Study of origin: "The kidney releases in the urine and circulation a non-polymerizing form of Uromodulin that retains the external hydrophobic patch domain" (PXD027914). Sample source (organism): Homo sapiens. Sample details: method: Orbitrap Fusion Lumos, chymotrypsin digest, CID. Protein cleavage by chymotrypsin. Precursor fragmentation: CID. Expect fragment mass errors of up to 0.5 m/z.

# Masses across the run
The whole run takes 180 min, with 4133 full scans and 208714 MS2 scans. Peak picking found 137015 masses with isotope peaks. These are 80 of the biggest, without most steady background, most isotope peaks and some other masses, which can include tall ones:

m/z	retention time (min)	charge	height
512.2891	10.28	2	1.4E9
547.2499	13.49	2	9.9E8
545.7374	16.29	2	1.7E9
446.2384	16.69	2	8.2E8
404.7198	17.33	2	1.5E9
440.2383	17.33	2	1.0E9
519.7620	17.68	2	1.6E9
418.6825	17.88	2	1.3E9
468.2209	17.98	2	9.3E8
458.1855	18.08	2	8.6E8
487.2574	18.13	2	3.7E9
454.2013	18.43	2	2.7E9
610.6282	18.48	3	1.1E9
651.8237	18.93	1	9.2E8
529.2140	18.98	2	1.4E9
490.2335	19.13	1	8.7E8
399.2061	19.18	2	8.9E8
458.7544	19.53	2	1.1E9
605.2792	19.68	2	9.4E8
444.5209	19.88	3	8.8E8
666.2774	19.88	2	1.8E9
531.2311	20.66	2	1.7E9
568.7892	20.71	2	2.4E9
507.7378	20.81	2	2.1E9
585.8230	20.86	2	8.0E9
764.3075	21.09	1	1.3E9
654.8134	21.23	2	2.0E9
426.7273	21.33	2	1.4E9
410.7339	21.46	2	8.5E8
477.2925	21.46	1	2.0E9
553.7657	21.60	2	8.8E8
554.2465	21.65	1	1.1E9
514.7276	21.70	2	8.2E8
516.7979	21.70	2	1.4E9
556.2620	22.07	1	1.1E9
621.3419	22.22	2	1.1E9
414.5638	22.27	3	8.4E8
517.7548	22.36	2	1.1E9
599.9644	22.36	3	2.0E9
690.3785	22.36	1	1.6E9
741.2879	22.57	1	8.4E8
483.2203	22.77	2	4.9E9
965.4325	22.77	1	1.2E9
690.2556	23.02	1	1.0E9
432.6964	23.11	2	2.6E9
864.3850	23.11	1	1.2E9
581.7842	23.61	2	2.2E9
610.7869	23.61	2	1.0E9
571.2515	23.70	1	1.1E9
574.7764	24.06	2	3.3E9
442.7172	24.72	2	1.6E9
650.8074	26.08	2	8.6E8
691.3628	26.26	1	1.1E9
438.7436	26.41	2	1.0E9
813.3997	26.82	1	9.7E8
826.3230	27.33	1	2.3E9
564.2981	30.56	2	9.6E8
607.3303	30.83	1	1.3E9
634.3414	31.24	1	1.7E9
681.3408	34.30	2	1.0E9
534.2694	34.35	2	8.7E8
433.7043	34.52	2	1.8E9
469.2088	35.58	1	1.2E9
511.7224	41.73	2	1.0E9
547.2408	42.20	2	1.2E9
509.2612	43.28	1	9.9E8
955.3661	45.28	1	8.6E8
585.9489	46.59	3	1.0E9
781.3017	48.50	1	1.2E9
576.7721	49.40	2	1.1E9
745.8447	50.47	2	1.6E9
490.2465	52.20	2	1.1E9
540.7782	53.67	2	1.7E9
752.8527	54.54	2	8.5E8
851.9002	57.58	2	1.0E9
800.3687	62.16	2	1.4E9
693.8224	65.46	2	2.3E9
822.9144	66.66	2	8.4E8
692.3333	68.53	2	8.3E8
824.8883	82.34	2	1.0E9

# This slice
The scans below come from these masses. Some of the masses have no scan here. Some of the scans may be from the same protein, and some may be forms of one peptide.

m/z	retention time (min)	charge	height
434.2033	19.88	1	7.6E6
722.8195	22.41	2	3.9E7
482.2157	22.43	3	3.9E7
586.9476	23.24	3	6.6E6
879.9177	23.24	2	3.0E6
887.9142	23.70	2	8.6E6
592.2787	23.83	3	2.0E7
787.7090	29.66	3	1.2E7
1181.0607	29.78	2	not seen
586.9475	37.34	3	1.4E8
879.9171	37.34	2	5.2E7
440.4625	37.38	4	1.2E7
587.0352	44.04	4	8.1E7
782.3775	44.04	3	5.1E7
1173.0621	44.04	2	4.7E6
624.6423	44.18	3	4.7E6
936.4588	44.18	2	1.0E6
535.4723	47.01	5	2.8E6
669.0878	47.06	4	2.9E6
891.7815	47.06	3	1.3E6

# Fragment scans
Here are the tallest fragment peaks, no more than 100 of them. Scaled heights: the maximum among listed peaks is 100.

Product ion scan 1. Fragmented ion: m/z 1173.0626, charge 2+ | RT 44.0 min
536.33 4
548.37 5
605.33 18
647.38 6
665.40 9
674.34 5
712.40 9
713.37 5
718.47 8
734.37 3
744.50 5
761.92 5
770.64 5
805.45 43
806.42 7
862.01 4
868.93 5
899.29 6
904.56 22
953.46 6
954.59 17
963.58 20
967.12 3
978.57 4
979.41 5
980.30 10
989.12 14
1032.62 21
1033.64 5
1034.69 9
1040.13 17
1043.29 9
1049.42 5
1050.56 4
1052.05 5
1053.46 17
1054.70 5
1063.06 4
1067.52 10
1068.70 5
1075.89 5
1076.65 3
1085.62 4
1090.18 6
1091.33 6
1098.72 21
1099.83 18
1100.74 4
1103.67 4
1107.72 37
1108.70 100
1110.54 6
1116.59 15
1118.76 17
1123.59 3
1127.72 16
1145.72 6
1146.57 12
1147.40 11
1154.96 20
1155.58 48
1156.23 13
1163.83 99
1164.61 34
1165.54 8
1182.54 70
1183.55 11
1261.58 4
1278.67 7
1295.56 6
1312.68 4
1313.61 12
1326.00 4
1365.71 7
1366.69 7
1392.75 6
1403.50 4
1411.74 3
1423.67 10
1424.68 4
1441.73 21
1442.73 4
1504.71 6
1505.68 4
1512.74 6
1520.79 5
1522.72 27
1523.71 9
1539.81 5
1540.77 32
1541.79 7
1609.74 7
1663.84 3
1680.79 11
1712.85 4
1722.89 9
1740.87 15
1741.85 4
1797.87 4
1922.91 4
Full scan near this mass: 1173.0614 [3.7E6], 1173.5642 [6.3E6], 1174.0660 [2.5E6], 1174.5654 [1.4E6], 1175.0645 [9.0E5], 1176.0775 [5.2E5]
Interpretation: EHRLEC[+57.0215]GANDMKVSLGKC[+57.0215]QL [high]
Explained peaks: {"y4": 548.37, "y5": 605.33, "y6": 718.47, "y7": 805.45, "y8": 904.56, "y9": 1032.62, "y11": 1278.67, "y12": 1392.75, "y14": 1520.79, "y15": 1680.79, "y17": 1922.91, "y18^2": 1040.13, "y19^2": 1108.70, "b4": 536.33, "b5": 665.40, "b8": 953.46, "b9": 1067.52, "b10": 1182.54, "b11": 1313.61, "b12": 1441.73, "b13": 1540.77, "b15": 1740.87, "b16": 1797.87, "b17^2": 963.58, "b19^2": 1107.72, "y10-18": 1145.72, "y10-17": 1146.57, "y11-17": 1261.58, "y15-17": 1663.84, "b5-18": 647.38, "b9-18": 1049.42, "b11-18": 1295.56, "b12-18": 1423.67, "b13-18": 1522.72, "b14-18": 1609.74, "b15-18": 1722.89, "a13": 1512.74, "a15": 1712.85, "y7 isotope": 806.42, "y9 isotope": 1033.64, "b9 isotope": 1068.70, "y10-17 isotope": 1147.40, "b10 isotope": 1183.55, "b12 isotope": 1442.73, "b13 isotope": 1541.79, "b15 isotope": 1741.85}

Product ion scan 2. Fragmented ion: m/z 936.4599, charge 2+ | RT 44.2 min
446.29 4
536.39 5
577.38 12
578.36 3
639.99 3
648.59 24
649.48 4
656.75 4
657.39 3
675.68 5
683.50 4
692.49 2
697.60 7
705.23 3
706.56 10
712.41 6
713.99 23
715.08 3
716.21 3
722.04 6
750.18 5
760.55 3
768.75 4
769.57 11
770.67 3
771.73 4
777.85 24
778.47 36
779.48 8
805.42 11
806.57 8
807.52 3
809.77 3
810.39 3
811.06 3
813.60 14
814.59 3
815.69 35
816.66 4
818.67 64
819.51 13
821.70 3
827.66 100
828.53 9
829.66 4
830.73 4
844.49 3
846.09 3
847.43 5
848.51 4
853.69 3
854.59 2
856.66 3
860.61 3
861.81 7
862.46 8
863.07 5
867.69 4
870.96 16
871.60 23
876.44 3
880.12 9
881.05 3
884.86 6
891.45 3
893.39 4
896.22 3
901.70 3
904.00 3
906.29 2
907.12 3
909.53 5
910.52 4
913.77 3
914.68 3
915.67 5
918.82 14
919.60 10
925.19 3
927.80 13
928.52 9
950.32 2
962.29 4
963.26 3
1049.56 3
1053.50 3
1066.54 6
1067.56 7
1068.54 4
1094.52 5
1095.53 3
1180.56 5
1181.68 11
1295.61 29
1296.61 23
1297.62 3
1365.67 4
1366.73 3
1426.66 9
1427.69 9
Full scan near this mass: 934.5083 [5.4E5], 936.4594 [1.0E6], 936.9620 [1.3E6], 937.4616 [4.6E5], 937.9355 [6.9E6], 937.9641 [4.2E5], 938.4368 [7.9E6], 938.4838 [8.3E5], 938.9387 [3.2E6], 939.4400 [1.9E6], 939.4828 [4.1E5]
Interpretation: LEHRLEC[+57.0215]GANDMKVSL [high]
Explained peaks: {"y4": 446.29, "y5": 577.38, "y6": 692.49, "y10": 1094.52, "y14^2": 815.69, "y15^2": 880.12, "b4": 536.39, "b6": 778.47, "b9": 1066.54, "b10": 1180.56, "b11": 1295.61, "b11^2": 648.59, "b12": 1426.66, "b12^2": 713.99, "b13^2": 777.85, "b14^2": 827.66, "b6-18": 760.55, "b9-17": 1049.56, "b14-18^2": 818.67, "b15^2 or y15-18^2": 870.96, "p-18^2": 927.80, "y5 isotope": 578.36, "b6 isotope": 779.48, "y10 isotope": 1095.53, "b11 isotope": 1296.61, "b12 isotope": 1427.69}

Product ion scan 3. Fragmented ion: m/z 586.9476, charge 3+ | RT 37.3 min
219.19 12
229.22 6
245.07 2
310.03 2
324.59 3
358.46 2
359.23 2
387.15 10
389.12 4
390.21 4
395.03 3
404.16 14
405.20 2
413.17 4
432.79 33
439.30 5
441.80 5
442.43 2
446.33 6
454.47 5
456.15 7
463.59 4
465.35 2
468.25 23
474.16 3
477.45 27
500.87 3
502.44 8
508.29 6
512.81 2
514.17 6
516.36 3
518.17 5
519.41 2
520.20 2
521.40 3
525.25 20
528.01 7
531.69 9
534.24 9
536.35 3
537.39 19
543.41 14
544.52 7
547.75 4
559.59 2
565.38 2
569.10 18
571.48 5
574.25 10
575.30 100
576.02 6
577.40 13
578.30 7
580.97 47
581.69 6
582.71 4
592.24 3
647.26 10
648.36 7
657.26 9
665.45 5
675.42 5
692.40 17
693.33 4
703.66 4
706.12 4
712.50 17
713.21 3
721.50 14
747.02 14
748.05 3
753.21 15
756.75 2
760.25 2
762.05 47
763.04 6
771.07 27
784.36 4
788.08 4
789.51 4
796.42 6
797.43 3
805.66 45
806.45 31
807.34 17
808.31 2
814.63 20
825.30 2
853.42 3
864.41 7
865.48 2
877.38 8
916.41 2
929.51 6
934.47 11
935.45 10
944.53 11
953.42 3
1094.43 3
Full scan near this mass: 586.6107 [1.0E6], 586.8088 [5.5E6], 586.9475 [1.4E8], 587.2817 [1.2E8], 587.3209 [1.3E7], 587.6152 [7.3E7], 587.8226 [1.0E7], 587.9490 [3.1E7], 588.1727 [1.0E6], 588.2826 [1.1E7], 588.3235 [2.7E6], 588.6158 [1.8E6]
Against scan 2, this peptide measures about 113.08 Da lighter. Recurring here: that scan's y4, y5 and y6. Moved by the same mass, divided by the ion's charge: that scan's b6 to 665.45 (b5 here), b9 to 953.42 (b8 here), b12^2 to 657.26 (b11^2 here), b13^2 to 721.50 (b12^2 here), b14^2 to 771.07 (b13^2 here).
Interpretation: EHRLEC[+57.0215]GANDMKVSL [high]
Explained peaks: {"y2": 219.19, "y4": 446.33, "y5": 577.40, "y6": 692.40, "y8": 877.38, "y8^2": 439.30, "y9": 934.47, "y10^2": 547.75, "y13^2": 747.02, "b4": 536.35, "b5": 665.45, "b8": 953.42, "b8^2": 477.45, "b9^2": 534.24, "b11^2": 657.26, "b12^2": 721.50, "b13^2": 771.07, "b14^2": 814.63, "b14^3": 543.41, "y6-17": 675.42, "b9-18^2": 525.25, "b12-18^2": 712.50, "b13-18^2": 762.05, "b14-18^2": 805.66, "y7^2 or b6-18^2": 404.16, "p-18^3": 580.97, "y6 isotope": 693.33}

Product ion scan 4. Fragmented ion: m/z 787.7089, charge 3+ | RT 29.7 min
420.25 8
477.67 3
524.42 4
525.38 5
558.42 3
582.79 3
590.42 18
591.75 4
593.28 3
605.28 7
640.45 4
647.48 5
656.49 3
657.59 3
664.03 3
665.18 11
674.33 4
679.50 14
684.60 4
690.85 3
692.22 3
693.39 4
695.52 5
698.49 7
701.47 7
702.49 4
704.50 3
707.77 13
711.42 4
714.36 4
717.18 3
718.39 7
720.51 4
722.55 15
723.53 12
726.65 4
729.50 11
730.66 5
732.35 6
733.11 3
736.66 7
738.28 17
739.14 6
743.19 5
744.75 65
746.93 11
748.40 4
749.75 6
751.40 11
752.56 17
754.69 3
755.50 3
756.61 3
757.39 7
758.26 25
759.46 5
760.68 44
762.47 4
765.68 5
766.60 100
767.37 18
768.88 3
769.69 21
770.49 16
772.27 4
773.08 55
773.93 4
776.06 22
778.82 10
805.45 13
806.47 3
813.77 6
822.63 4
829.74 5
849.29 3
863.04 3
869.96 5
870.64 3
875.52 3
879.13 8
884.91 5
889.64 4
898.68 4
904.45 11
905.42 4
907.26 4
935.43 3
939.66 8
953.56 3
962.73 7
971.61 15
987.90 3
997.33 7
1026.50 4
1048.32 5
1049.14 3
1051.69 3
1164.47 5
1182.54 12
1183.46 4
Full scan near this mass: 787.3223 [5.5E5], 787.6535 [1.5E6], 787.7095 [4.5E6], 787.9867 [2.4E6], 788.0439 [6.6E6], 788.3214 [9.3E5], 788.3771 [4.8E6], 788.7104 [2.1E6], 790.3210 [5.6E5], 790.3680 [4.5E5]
Relative to scan 1, this peptide measures about 15.99 Da heavier. Recurring here: scan 1's b8, b10, y5, y6, y7 and y8. Moved by the same mass, divided by the ion's charge: that scan's b17^2 to 971.61.
Interpretation: EHRLEC[+57.0215]GANDM[+15.9949]KVSLGKC[+57.0215]QL [high]
Explained peaks: {"y3": 420.25, "y5": 605.28, "y6": 718.39, "y7": 805.45, "y8": 904.45, "y10^2": 590.42, "y19^3": 744.75, "b8": 953.56, "b10": 1182.54, "b12^2": 729.50, "b13^2": 778.82, "b17^2": 971.61, "b11^2 or b5": 665.18, "y7 isotope": 806.47, "y8 isotope": 905.42, "b10 isotope": 1183.46}

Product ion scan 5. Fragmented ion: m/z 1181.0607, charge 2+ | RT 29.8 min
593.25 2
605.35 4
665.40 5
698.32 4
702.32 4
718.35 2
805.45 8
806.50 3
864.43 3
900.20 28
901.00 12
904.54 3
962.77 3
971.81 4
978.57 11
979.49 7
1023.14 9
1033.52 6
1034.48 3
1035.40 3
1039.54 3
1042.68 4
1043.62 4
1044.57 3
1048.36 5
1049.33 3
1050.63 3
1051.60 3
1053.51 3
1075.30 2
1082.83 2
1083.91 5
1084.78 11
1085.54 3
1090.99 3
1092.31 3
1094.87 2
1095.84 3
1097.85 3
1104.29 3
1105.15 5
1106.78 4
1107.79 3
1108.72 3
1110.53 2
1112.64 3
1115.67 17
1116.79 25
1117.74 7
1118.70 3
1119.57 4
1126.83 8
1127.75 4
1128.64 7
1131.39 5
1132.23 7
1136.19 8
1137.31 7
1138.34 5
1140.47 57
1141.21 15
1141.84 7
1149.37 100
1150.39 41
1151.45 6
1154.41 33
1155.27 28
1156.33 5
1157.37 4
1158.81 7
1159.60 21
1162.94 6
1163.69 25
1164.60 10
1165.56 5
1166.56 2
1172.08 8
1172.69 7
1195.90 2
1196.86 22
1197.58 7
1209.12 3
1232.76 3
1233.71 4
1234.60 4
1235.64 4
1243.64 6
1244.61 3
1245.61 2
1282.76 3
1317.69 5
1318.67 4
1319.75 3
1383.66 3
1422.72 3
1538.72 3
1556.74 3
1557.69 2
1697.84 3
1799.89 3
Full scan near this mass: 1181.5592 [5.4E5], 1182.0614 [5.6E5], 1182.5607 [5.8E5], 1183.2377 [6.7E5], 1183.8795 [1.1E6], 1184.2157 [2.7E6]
Same neutral mass as scan 4, in a different charge state and at about the same time. Shared peaks include scan 4's y5, y6, y7 and y8.
Interpretation: EHRLEC[+57.0215]GANDM[+15.9949]KVSLGKC[+57.0215]QL [fairly high]
Explained peaks: {"y5": 605.35, "y6": 718.35, "y7": 805.45, "y8": 904.54, "y19^2": 1116.79, "b5": 665.40, "b13": 1556.74, "b19^2": 1115.67, "b7-18": 864.43, "b13-18": 1538.72, "a10": 1154.41, "p-18^2": 1172.08, "y7 isotope": 806.50, "b13 isotope": 1557.69}

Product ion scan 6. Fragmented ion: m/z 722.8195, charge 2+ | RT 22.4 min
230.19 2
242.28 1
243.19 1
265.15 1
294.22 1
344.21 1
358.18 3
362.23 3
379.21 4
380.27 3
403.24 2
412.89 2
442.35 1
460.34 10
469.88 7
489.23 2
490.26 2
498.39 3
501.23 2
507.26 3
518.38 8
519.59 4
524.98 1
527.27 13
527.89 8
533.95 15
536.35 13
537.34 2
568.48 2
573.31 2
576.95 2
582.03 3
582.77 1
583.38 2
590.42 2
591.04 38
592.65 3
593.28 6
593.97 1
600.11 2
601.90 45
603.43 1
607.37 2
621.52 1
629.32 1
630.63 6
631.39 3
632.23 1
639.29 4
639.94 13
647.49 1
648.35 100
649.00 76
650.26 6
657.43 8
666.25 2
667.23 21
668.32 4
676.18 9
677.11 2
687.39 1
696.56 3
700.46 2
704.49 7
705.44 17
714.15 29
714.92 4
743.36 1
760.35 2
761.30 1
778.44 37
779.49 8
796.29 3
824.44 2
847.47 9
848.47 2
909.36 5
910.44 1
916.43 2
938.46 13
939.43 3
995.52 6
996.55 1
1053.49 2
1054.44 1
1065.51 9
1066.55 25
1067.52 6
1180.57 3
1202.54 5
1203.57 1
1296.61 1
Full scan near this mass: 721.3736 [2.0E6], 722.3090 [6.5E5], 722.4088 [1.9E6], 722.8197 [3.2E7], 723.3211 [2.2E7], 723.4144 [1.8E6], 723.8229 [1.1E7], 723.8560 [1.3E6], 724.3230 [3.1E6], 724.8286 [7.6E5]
Compared with scan 2, this peptide measures about 427.28 Da lighter. The peaks in common include that scan's b4, b6, b9, b10 and b11^2. Moved by the same mass, divided by the ion's charge: that scan's y10 to 667.23 (y6 here), y14^2 to 601.90 (y10^2 here), y15^2 to 666.25 (y11^2 here).
Interpretation: LEHRLEC[+57.0215]GANDM [high]
Explained peaks: {"y3": 379.21, "y5": 507.26, "y6": 667.23, "y7": 796.29, "y8": 909.36, "y9": 1065.51, "y10": 1202.54, "y10^2": 601.90, "y11^2": 666.25, "b4": 536.35, "b6": 778.44, "b7": 938.46, "b8": 995.52, "b9": 1066.55, "b9^2": 533.95, "b10": 1180.57, "b10^2": 591.04, "b11^2": 648.35, "y6-17": 650.26, "y11-18^2": 657.43, "b3-18": 362.23, "b4-18": 518.38, "p-18^2": 714.15, "b4 isotope": 537.34, "y6 isotope": 668.32, "b6 isotope": 779.49, "y8 isotope": 910.44, "b7 isotope": 939.43, "b8 isotope": 996.55, "b9 isotope": 1067.52, "y10 isotope": 1203.57}

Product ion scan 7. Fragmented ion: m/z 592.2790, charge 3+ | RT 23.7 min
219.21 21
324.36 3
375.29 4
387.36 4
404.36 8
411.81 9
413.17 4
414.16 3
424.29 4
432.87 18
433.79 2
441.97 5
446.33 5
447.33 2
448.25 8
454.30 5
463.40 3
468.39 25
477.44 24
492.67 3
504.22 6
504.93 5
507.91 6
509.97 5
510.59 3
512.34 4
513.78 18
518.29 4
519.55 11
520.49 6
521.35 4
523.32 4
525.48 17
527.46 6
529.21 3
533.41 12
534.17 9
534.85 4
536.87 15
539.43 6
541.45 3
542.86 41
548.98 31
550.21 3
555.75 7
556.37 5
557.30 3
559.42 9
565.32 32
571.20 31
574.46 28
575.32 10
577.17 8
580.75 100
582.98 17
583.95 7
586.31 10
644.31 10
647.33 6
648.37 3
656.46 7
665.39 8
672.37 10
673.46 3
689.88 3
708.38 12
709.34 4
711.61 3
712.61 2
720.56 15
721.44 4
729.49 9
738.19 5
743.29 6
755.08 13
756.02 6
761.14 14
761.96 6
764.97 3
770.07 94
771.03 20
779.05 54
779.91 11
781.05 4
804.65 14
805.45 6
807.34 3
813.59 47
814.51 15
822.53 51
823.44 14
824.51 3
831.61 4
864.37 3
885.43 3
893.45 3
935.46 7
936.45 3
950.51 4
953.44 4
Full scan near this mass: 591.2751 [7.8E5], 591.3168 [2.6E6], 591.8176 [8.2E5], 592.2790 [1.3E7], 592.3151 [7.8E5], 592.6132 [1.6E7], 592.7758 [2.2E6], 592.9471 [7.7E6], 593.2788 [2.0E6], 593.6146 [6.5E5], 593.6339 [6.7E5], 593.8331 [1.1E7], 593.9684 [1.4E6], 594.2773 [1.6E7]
Compared with scan 3, this peptide measures about 15.99 Da heavier. Shared peaks include that scan's b8, b8^2, y2 and y4. Moved by the same mass, divided by the ion's charge: that scan's b12^2 to 729.49, b13^2 to 779.05, b14^3 to 548.98, y6 to 708.38, y8 to 893.45.
Interpretation: EHRLEC[+57.0215]GANDM[+15.9949]KVSL [high]
Explained peaks: {"y2": 219.21, "y4": 446.33, "y6": 708.38, "y7^2": 411.81, "y8": 893.45, "y9": 950.51, "y13^2": 755.08, "b8": 953.44, "b8^2": 477.44, "b12^2": 729.49, "b13^2": 779.05, "b14^3": 548.98, "b7-18^2": 432.87, "b8-18^2": 468.39, "b9-18^2": 525.48, "b10-18^2": 582.98, "b13-18^2": 770.07, "b14-18^2": 813.59, "b14^2 or y7": 822.53, "p-18^3": 586.31, "y6 isotope": 709.34}

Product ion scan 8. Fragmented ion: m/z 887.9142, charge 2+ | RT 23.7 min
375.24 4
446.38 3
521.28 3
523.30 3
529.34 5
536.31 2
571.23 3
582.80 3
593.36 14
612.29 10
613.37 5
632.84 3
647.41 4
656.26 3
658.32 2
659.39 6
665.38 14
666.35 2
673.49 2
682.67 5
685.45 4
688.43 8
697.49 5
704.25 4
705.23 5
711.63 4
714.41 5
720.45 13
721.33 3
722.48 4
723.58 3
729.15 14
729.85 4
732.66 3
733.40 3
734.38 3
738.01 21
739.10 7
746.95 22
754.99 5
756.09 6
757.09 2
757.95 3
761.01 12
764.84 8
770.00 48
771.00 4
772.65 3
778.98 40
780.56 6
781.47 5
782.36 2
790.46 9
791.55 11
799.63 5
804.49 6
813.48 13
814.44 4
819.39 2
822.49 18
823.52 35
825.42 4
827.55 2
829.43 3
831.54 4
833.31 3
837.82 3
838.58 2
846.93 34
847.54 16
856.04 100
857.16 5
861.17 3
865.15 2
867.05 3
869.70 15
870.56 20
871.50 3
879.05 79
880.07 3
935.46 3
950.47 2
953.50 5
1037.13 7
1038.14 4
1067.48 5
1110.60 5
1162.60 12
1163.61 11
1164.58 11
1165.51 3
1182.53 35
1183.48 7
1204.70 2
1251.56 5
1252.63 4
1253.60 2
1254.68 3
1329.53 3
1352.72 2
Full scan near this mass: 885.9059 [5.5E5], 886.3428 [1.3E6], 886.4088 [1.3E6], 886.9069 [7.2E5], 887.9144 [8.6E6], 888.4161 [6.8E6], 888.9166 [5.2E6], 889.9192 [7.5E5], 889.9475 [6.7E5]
The same neutral mass as scan 7, in a different charge state and at about the same time. Recurring here: scan 7's b8, b13^2, y4 and y9.
Interpretation: EHRLEC[+57.0215]GANDM[+15.9949]KVSL [high]
Explained peaks: {"y4": 446.38, "y5": 593.36, "y7": 822.49, "y9": 950.47, "y10": 1110.60, "y12": 1352.72, "y14^2": 823.52, "b4": 536.31, "b5": 665.38, "b6": 825.42, "b8": 953.50, "b9": 1067.48, "b10": 1182.53, "b11": 1329.53, "b13^2": 778.98, "y7-18": 804.49, "b5-18": 647.41, "b8-18": 935.46, "p-18^2": 879.05, "b5 isotope": 666.35, "b10 isotope": 1183.48}

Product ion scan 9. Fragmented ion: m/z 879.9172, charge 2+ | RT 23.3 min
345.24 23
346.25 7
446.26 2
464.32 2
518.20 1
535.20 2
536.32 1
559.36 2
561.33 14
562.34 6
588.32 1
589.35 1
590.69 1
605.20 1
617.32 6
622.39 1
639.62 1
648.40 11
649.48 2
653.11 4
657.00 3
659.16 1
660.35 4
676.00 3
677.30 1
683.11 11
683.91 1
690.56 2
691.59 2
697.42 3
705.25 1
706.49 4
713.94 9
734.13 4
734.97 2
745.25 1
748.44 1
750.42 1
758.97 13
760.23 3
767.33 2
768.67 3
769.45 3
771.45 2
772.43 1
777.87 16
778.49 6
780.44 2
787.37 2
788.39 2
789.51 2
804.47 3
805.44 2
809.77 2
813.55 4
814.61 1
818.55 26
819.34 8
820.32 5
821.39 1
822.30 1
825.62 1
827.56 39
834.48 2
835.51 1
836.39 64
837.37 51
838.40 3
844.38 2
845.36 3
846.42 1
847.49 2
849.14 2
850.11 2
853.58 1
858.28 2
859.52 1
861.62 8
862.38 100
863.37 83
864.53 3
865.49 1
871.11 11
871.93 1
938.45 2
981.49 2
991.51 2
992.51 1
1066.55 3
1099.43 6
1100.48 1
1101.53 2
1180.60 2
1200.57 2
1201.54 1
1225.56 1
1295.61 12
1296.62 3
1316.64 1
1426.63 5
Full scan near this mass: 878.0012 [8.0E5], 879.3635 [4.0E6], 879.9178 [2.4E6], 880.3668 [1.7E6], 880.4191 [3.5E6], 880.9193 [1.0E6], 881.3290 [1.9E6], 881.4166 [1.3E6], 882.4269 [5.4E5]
Against scan 2, the neutral mass is about 113.09 Da lighter. Shared peaks include that scan's b6, b9, b11, b11^2, b12, b12^2, b13^2 and b14^2. Moved by the same mass, divided by the ion's charge: that scan's y5 to 464.32 (y4 here), y14^2 to 758.97 (y13^2 here).
Interpretation: LEHRLEC[+57.0215]GANDMKVS [high]
Explained peaks: {"y4": 464.32, "y12^2": 690.56, "y13^2": 758.97, "b6": 778.49, "b9": 1066.55, "b11": 1295.61, "b11^2": 648.40, "b12": 1426.63, "b12^2": 713.94, "b13^2": 777.87, "b14^2": 827.56, "y5-18": 561.33, "y8-17": 804.47, "b14-18^2": 818.55, "p-18^2": 871.11, "y8-17 isotope": 805.44, "b11 isotope": 1296.62}

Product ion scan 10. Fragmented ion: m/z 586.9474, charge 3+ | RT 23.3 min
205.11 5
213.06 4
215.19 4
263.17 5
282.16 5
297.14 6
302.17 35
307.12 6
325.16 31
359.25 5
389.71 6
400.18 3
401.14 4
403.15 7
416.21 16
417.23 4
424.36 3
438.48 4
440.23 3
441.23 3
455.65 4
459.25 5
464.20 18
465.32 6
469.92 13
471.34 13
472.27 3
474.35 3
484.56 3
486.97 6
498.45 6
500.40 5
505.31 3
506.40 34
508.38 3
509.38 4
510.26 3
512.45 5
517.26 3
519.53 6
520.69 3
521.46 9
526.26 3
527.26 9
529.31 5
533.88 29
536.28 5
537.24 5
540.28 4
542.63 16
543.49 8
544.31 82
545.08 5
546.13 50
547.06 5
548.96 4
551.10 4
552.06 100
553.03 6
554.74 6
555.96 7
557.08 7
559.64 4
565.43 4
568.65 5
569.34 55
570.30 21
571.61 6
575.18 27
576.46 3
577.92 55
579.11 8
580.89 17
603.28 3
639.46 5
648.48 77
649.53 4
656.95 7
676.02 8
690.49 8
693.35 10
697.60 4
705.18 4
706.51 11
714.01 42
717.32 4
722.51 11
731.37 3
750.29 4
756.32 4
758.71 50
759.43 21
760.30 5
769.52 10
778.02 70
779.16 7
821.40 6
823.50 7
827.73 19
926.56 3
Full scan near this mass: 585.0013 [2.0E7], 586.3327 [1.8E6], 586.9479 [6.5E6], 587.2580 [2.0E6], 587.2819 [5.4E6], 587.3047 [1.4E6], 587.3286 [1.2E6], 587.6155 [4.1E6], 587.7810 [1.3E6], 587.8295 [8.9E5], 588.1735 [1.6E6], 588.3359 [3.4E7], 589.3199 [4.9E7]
The same neutral mass as scan 9, at another charge and at about the same time. Recurring here: that scan's b11^2, b12^2, b13^2, b14^2, y4, y12^2 and y13^2.
Interpretation: LEHRLEC[+57.0215]GANDMKVS [high]
Explained peaks: {"y2": 205.11, "y4": 464.20, "y6": 693.35, "y8": 821.40, "y12^2": 690.49, "y13^2": 758.71, "y13^3": 506.40, "b4": 536.28, "b5^2": 325.16, "b7^2": 469.92, "b9^2": 533.88, "b11^2": 648.48, "b12^2": 714.01, "b13^2": 778.02, "b14^2": 827.73, "b14^3": 552.06, "y4 isotope": 465.32}

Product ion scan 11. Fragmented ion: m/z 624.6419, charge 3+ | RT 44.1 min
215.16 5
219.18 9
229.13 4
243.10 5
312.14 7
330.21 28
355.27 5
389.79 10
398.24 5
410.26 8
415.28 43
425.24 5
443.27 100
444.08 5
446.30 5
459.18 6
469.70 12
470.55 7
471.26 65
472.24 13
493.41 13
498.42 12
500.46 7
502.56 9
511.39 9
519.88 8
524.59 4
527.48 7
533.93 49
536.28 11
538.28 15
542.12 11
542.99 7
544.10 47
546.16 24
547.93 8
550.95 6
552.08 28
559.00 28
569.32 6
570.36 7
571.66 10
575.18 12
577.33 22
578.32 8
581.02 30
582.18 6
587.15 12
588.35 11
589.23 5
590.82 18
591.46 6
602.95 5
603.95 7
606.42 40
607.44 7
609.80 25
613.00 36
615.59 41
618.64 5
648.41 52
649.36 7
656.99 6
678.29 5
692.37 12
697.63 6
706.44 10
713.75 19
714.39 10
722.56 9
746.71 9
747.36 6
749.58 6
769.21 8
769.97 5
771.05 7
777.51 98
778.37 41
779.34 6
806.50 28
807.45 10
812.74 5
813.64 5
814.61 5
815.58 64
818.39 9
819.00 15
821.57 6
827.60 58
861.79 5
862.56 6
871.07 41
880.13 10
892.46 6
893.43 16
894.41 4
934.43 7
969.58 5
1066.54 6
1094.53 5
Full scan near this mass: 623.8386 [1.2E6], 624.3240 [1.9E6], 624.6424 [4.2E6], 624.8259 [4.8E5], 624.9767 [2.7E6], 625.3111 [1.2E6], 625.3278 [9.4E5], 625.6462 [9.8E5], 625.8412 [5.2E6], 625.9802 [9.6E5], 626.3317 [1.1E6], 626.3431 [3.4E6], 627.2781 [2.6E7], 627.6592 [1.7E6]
The same neutral mass as scan 2, at another charge and at about the same time. Shared peaks include that scan's b12^2, b14^2, y4, y5, y6, y10, y14^2 and y15^2.
Interpretation: LEHRLEC[+57.0215]GANDMKVSL [high]
Explained peaks: {"y2": 219.18, "y4": 446.30, "y5": 577.33, "y6": 692.37, "y7": 806.50, "y9": 934.43, "y10": 1094.53, "y10^2": 547.93, "y14^2": 815.58, "y14^3": 544.10, "y15^2": 880.13, "y15^3": 587.15, "b2": 243.10, "b4": 536.28, "b6^2": 389.79, "b7^2": 469.70, "b9": 1066.54, "b9^2": 533.93, "b10^2": 590.82, "b11^2": 648.41, "b12^2": 713.75, "b14^2": 827.60, "b14^3": 552.08, "b15^2": 871.07, "b14-18^2": 818.39, "a2": 215.16, "b8^2 or y13^3": 498.42, "y5 isotope": 578.32, "y7 isotope": 807.45}

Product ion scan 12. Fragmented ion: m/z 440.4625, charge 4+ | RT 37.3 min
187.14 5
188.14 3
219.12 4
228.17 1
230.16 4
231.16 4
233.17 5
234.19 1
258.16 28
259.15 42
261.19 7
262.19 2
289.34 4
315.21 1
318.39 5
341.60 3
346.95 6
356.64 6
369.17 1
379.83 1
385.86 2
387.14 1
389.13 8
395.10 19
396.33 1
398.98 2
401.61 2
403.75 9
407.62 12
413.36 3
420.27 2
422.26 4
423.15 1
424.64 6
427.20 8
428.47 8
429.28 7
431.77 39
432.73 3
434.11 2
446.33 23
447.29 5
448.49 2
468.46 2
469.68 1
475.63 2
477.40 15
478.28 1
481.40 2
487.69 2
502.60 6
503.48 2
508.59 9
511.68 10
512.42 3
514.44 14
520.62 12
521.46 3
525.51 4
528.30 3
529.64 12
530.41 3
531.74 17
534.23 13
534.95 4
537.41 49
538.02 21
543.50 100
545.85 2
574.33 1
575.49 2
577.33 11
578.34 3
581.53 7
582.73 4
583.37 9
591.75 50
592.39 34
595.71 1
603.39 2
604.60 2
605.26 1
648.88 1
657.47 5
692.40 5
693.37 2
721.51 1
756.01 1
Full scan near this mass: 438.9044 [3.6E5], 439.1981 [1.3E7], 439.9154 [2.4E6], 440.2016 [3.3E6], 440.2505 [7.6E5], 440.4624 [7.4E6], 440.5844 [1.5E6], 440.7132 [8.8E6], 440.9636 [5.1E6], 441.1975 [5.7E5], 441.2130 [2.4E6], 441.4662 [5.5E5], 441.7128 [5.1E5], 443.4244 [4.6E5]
The same neutral mass as scan 3, at another charge and at about the same time. Shared peaks include scan 3's b8^2, b9^2, b14^3, y2, y4, y5 and y6.
Interpretation: EHRLEC[+57.0215]GANDMKVSL [high]
Explained peaks: {"y2": 219.12, "y4": 446.33, "y5": 577.33, "y6": 692.40, "y7^2": 403.75, "b8^2": 477.40, "b9^2": 534.23, "b10^2": 591.75, "b13^3": 514.44, "b14^3": 543.50, "y4 isotope": 447.29, "y5 isotope": 578.34, "y6 isotope": 693.37}

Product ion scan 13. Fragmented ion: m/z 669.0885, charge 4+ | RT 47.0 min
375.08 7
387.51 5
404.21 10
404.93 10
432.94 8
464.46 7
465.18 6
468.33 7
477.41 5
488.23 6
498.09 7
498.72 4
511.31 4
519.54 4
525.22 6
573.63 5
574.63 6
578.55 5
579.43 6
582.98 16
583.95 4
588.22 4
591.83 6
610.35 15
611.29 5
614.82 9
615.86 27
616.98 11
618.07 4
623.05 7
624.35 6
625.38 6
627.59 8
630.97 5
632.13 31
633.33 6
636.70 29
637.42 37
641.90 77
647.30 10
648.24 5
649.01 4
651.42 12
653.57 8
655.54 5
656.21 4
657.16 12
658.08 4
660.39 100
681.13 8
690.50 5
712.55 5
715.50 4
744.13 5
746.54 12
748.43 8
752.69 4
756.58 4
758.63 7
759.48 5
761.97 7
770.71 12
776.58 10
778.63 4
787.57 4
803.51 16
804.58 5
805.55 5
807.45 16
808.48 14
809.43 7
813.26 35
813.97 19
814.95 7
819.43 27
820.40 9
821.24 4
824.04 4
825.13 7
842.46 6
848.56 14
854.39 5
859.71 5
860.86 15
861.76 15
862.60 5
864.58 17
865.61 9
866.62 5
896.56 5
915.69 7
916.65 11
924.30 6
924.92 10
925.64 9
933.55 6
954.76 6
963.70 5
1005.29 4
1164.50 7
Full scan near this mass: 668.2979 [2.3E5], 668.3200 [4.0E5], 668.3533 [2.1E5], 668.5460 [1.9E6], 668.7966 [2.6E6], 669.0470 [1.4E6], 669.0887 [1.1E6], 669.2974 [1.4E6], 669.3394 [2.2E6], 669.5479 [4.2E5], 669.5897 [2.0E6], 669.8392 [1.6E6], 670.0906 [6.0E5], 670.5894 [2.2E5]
Interpretation: EHRLEC[+57.0215]GANDMKVSLGKC[+57.0215]QLKSL [high]
Explained peaks: {"y6": 748.43, "y8": 933.55, "y12^2": 681.13, "y13^2": 746.54, "y15^2": 860.86, "y17^2": 924.92, "b11^2": 657.16, "b20^3": 776.58, "b5-18": 647.30, "b6-18": 807.45, "b5-18 isotope": 648.24}

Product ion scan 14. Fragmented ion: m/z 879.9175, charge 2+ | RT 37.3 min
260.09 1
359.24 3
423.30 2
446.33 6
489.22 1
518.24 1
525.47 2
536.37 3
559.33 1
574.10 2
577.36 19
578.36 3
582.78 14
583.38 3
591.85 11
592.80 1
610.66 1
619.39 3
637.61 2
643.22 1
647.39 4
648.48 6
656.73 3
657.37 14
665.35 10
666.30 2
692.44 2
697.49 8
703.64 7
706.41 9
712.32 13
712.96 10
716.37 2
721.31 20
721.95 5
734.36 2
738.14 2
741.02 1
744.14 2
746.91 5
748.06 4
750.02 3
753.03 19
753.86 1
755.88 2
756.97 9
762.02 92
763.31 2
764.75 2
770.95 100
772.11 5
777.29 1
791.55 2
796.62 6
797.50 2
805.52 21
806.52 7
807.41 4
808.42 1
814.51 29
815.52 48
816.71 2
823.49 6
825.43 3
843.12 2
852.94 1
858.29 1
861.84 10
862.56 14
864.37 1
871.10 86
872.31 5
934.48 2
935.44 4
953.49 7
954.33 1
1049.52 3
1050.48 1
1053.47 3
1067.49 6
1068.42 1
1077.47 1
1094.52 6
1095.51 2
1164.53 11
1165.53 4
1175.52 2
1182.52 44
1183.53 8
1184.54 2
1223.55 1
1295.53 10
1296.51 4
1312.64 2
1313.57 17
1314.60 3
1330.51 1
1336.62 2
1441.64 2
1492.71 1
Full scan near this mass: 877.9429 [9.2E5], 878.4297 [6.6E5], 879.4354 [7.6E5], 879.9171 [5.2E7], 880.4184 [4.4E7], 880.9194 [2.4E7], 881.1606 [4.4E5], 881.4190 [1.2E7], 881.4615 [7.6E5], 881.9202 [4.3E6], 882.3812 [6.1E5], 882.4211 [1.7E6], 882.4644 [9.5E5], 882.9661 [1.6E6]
The same neutral mass as scan 12, at another charge and at about the same time. Recurring here: that scan's b10^2, y4, y5 and y6.
Interpretation: EHRLEC[+57.0215]GANDMKVSL [high]
Explained peaks: {"y4": 446.33, "y5": 577.36, "y6": 692.44, "y9": 934.48, "y10": 1094.52, "y12": 1336.62, "y13^2": 746.91, "y14^2": 815.52, "b4": 536.37, "b5": 665.35, "b6": 825.43, "b8": 953.49, "b9": 1067.49, "b10": 1182.52, "b10^2": 591.85, "b11": 1313.57, "b11^2": 657.37, "b12^2": 721.31, "b13^2": 770.95, "b14^2": 814.51, "b5-18": 647.39, "b8-18": 935.44, "b9-18": 1049.52, "b10-18": 1164.53, "b11-18": 1295.53, "b13-18^2": 762.02, "b14-18^2": 805.52, "p-18^2": 871.10, "y5 isotope": 578.36, "b5 isotope": 666.30, "b8 isotope": 954.33, "b9 isotope": 1068.42, "y10 isotope": 1095.51, "b10 isotope": 1183.53, "b11 isotope": 1314.60}

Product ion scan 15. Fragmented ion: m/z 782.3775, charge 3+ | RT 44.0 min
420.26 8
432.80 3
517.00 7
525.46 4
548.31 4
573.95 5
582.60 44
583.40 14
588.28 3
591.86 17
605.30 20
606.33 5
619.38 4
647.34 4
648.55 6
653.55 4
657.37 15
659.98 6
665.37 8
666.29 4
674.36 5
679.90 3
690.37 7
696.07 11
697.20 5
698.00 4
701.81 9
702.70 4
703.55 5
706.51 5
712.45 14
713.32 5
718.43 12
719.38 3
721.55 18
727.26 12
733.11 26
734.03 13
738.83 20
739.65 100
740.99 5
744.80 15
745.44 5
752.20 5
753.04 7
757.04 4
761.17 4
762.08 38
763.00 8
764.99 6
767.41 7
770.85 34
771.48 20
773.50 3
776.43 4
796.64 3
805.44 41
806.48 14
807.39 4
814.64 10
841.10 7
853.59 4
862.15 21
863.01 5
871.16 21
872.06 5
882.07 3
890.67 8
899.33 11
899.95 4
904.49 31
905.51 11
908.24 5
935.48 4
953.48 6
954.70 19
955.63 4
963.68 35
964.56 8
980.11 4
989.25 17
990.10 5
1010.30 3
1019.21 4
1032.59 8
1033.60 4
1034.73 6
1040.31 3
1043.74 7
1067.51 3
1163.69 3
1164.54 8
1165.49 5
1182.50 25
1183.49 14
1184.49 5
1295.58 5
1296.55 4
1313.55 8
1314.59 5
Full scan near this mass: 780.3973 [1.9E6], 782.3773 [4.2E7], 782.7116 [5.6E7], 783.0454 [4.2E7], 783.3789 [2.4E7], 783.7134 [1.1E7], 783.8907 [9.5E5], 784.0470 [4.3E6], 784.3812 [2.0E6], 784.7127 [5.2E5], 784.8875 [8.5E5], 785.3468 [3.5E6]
Same neutral mass as scan 1, at another charge and at about the same time. The peaks in common include scan 1's b11, b17^2, y4, y5, y6, y7, y8 and y9.
Interpretation: EHRLEC[+57.0215]GANDMKVSLGKC[+57.0215]QL [high]
Explained peaks: {"y3": 420.26, "y4": 548.31, "y5": 605.30, "y6": 718.43, "y7": 805.44, "y8": 904.49, "y9": 1032.59, "y10": 1163.69, "y10^2": 582.60, "y19^3": 739.65, "b5": 665.37, "b9": 1067.51, "b10": 1182.50, "b10^2": 591.86, "b11": 1313.55, "b11^2": 657.37, "b12^2": 721.55, "b13^2": 770.85, "b14^2": 814.64, "b15^2": 871.16, "b16^2": 899.33, "b17^2": 963.68, "b19^3": 738.83, "b5-18": 647.34, "b10-18": 1164.54, "b12-18^2": 712.45, "b13-18^2": 762.08, "b15-18^2": 862.15, "b17-18^2": 954.70, "y5 isotope": 606.33, "b5 isotope": 666.29, "y6 isotope": 719.38, "y7 isotope": 806.48, "y9 isotope": 1033.60, "b10-18 isotope": 1165.49, "b10 isotope": 1183.49, "b11 isotope": 1314.59}

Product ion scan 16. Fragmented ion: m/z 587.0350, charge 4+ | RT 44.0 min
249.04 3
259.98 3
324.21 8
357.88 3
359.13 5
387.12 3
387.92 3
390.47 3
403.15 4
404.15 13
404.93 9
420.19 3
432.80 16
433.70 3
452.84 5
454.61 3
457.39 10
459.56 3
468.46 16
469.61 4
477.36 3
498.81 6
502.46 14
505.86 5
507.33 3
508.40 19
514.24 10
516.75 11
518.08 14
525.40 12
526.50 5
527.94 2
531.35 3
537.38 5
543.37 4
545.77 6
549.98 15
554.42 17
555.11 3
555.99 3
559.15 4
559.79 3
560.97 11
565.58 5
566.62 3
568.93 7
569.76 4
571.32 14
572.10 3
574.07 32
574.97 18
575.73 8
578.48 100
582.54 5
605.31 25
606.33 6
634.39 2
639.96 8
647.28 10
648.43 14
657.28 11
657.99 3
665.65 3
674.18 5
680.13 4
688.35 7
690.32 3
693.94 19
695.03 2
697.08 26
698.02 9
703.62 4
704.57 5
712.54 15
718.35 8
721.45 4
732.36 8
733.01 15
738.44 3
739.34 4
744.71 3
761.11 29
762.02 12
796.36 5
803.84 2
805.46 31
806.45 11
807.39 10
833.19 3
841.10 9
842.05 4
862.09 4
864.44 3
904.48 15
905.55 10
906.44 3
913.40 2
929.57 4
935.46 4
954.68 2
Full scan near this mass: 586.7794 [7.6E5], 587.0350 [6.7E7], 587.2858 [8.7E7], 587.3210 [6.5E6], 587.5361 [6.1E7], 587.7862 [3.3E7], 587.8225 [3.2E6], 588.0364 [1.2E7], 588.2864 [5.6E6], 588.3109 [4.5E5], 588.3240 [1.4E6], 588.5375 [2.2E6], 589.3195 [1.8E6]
Same neutral mass as scan 15, in a different charge state and at about the same time. Recurring here: scan 15's b11^2, y3, y5, y6, y7 and y8.
Interpretation: EHRLEC[+57.0215]GANDMKVSLGKC[+57.0215]QL [high]
Explained peaks: {"y3": 420.19, "y5": 605.31, "y6": 718.35, "y7": 805.46, "y8": 904.48, "y11^2": 639.96, "y12^2": 697.08, "y14^2": 761.11, "y15^2": 841.10, "y18^3": 693.94, "b11^2": 657.28, "b5-18": 647.28, "b12-18^2": 712.54, "b11-18^2 or b5-17": 648.43, "y5 isotope": 606.33, "y7 isotope": 806.45}

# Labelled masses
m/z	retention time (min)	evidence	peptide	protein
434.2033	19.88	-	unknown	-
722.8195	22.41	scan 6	LEHRLEC[+57.0215]GANDM	UMOD
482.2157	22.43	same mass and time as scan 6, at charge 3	LEHRLEC[+57.0215]GANDM	UMOD
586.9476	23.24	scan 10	LEHRLEC[+57.0215]GANDMKVS	UMOD
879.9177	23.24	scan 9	LEHRLEC[+57.0215]GANDMKVS	UMOD
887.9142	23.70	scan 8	EHRLEC[+57.0215]GANDM[+15.9949]KVSL	UMOD
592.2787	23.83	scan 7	EHRLEC[+57.0215]GANDM[+15.9949]KVSL	UMOD
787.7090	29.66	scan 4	EHRLEC[+57.0215]GANDM[+15.9949]KVSLGKC[+57.0215]QL	UMOD
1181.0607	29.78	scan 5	EHRLEC[+57.0215]GANDM[+15.9949]KVSLGKC[+57.0215]QL	UMOD
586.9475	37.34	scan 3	EHRLEC[+57.0215]GANDMKVSL	UMOD
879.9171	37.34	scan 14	EHRLEC[+57.0215]GANDMKVSL	UMOD
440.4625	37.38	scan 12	EHRLEC[+57.0215]GANDMKVSL	UMOD
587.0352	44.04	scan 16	EHRLEC[+57.0215]GANDMKVSLGKC[+57.0215]QL	UMOD
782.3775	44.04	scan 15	EHRLEC[+57.0215]GANDMKVSLGKC[+57.0215]QL	UMOD
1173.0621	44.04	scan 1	EHRLEC[+57.0215]GANDMKVSLGKC[+57.0215]QL	UMOD
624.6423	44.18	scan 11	LEHRLEC[+57.0215]GANDMKVSL	UMOD
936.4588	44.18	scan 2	LEHRLEC[+57.0215]GANDMKVSL	UMOD
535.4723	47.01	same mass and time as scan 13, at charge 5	EHRLEC[+57.0215]GANDMKVSLGKC[+57.0215]QLKSL	UMOD
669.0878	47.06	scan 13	EHRLEC[+57.0215]GANDMKVSLGKC[+57.0215]QLKSL	UMOD
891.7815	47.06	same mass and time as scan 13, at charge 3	EHRLEC[+57.0215]GANDMKVSLGKC[+57.0215]QLKSL	UMOD

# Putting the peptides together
- Scans 1, 2, 3, 4, 5, 6, 7, 8, 9, 10, 11, 12, 13, 14, 15 and 16: 6 peptides of Uromodulin (UMOD, P07911). These scans cover residues 329-352 of its 640 residues.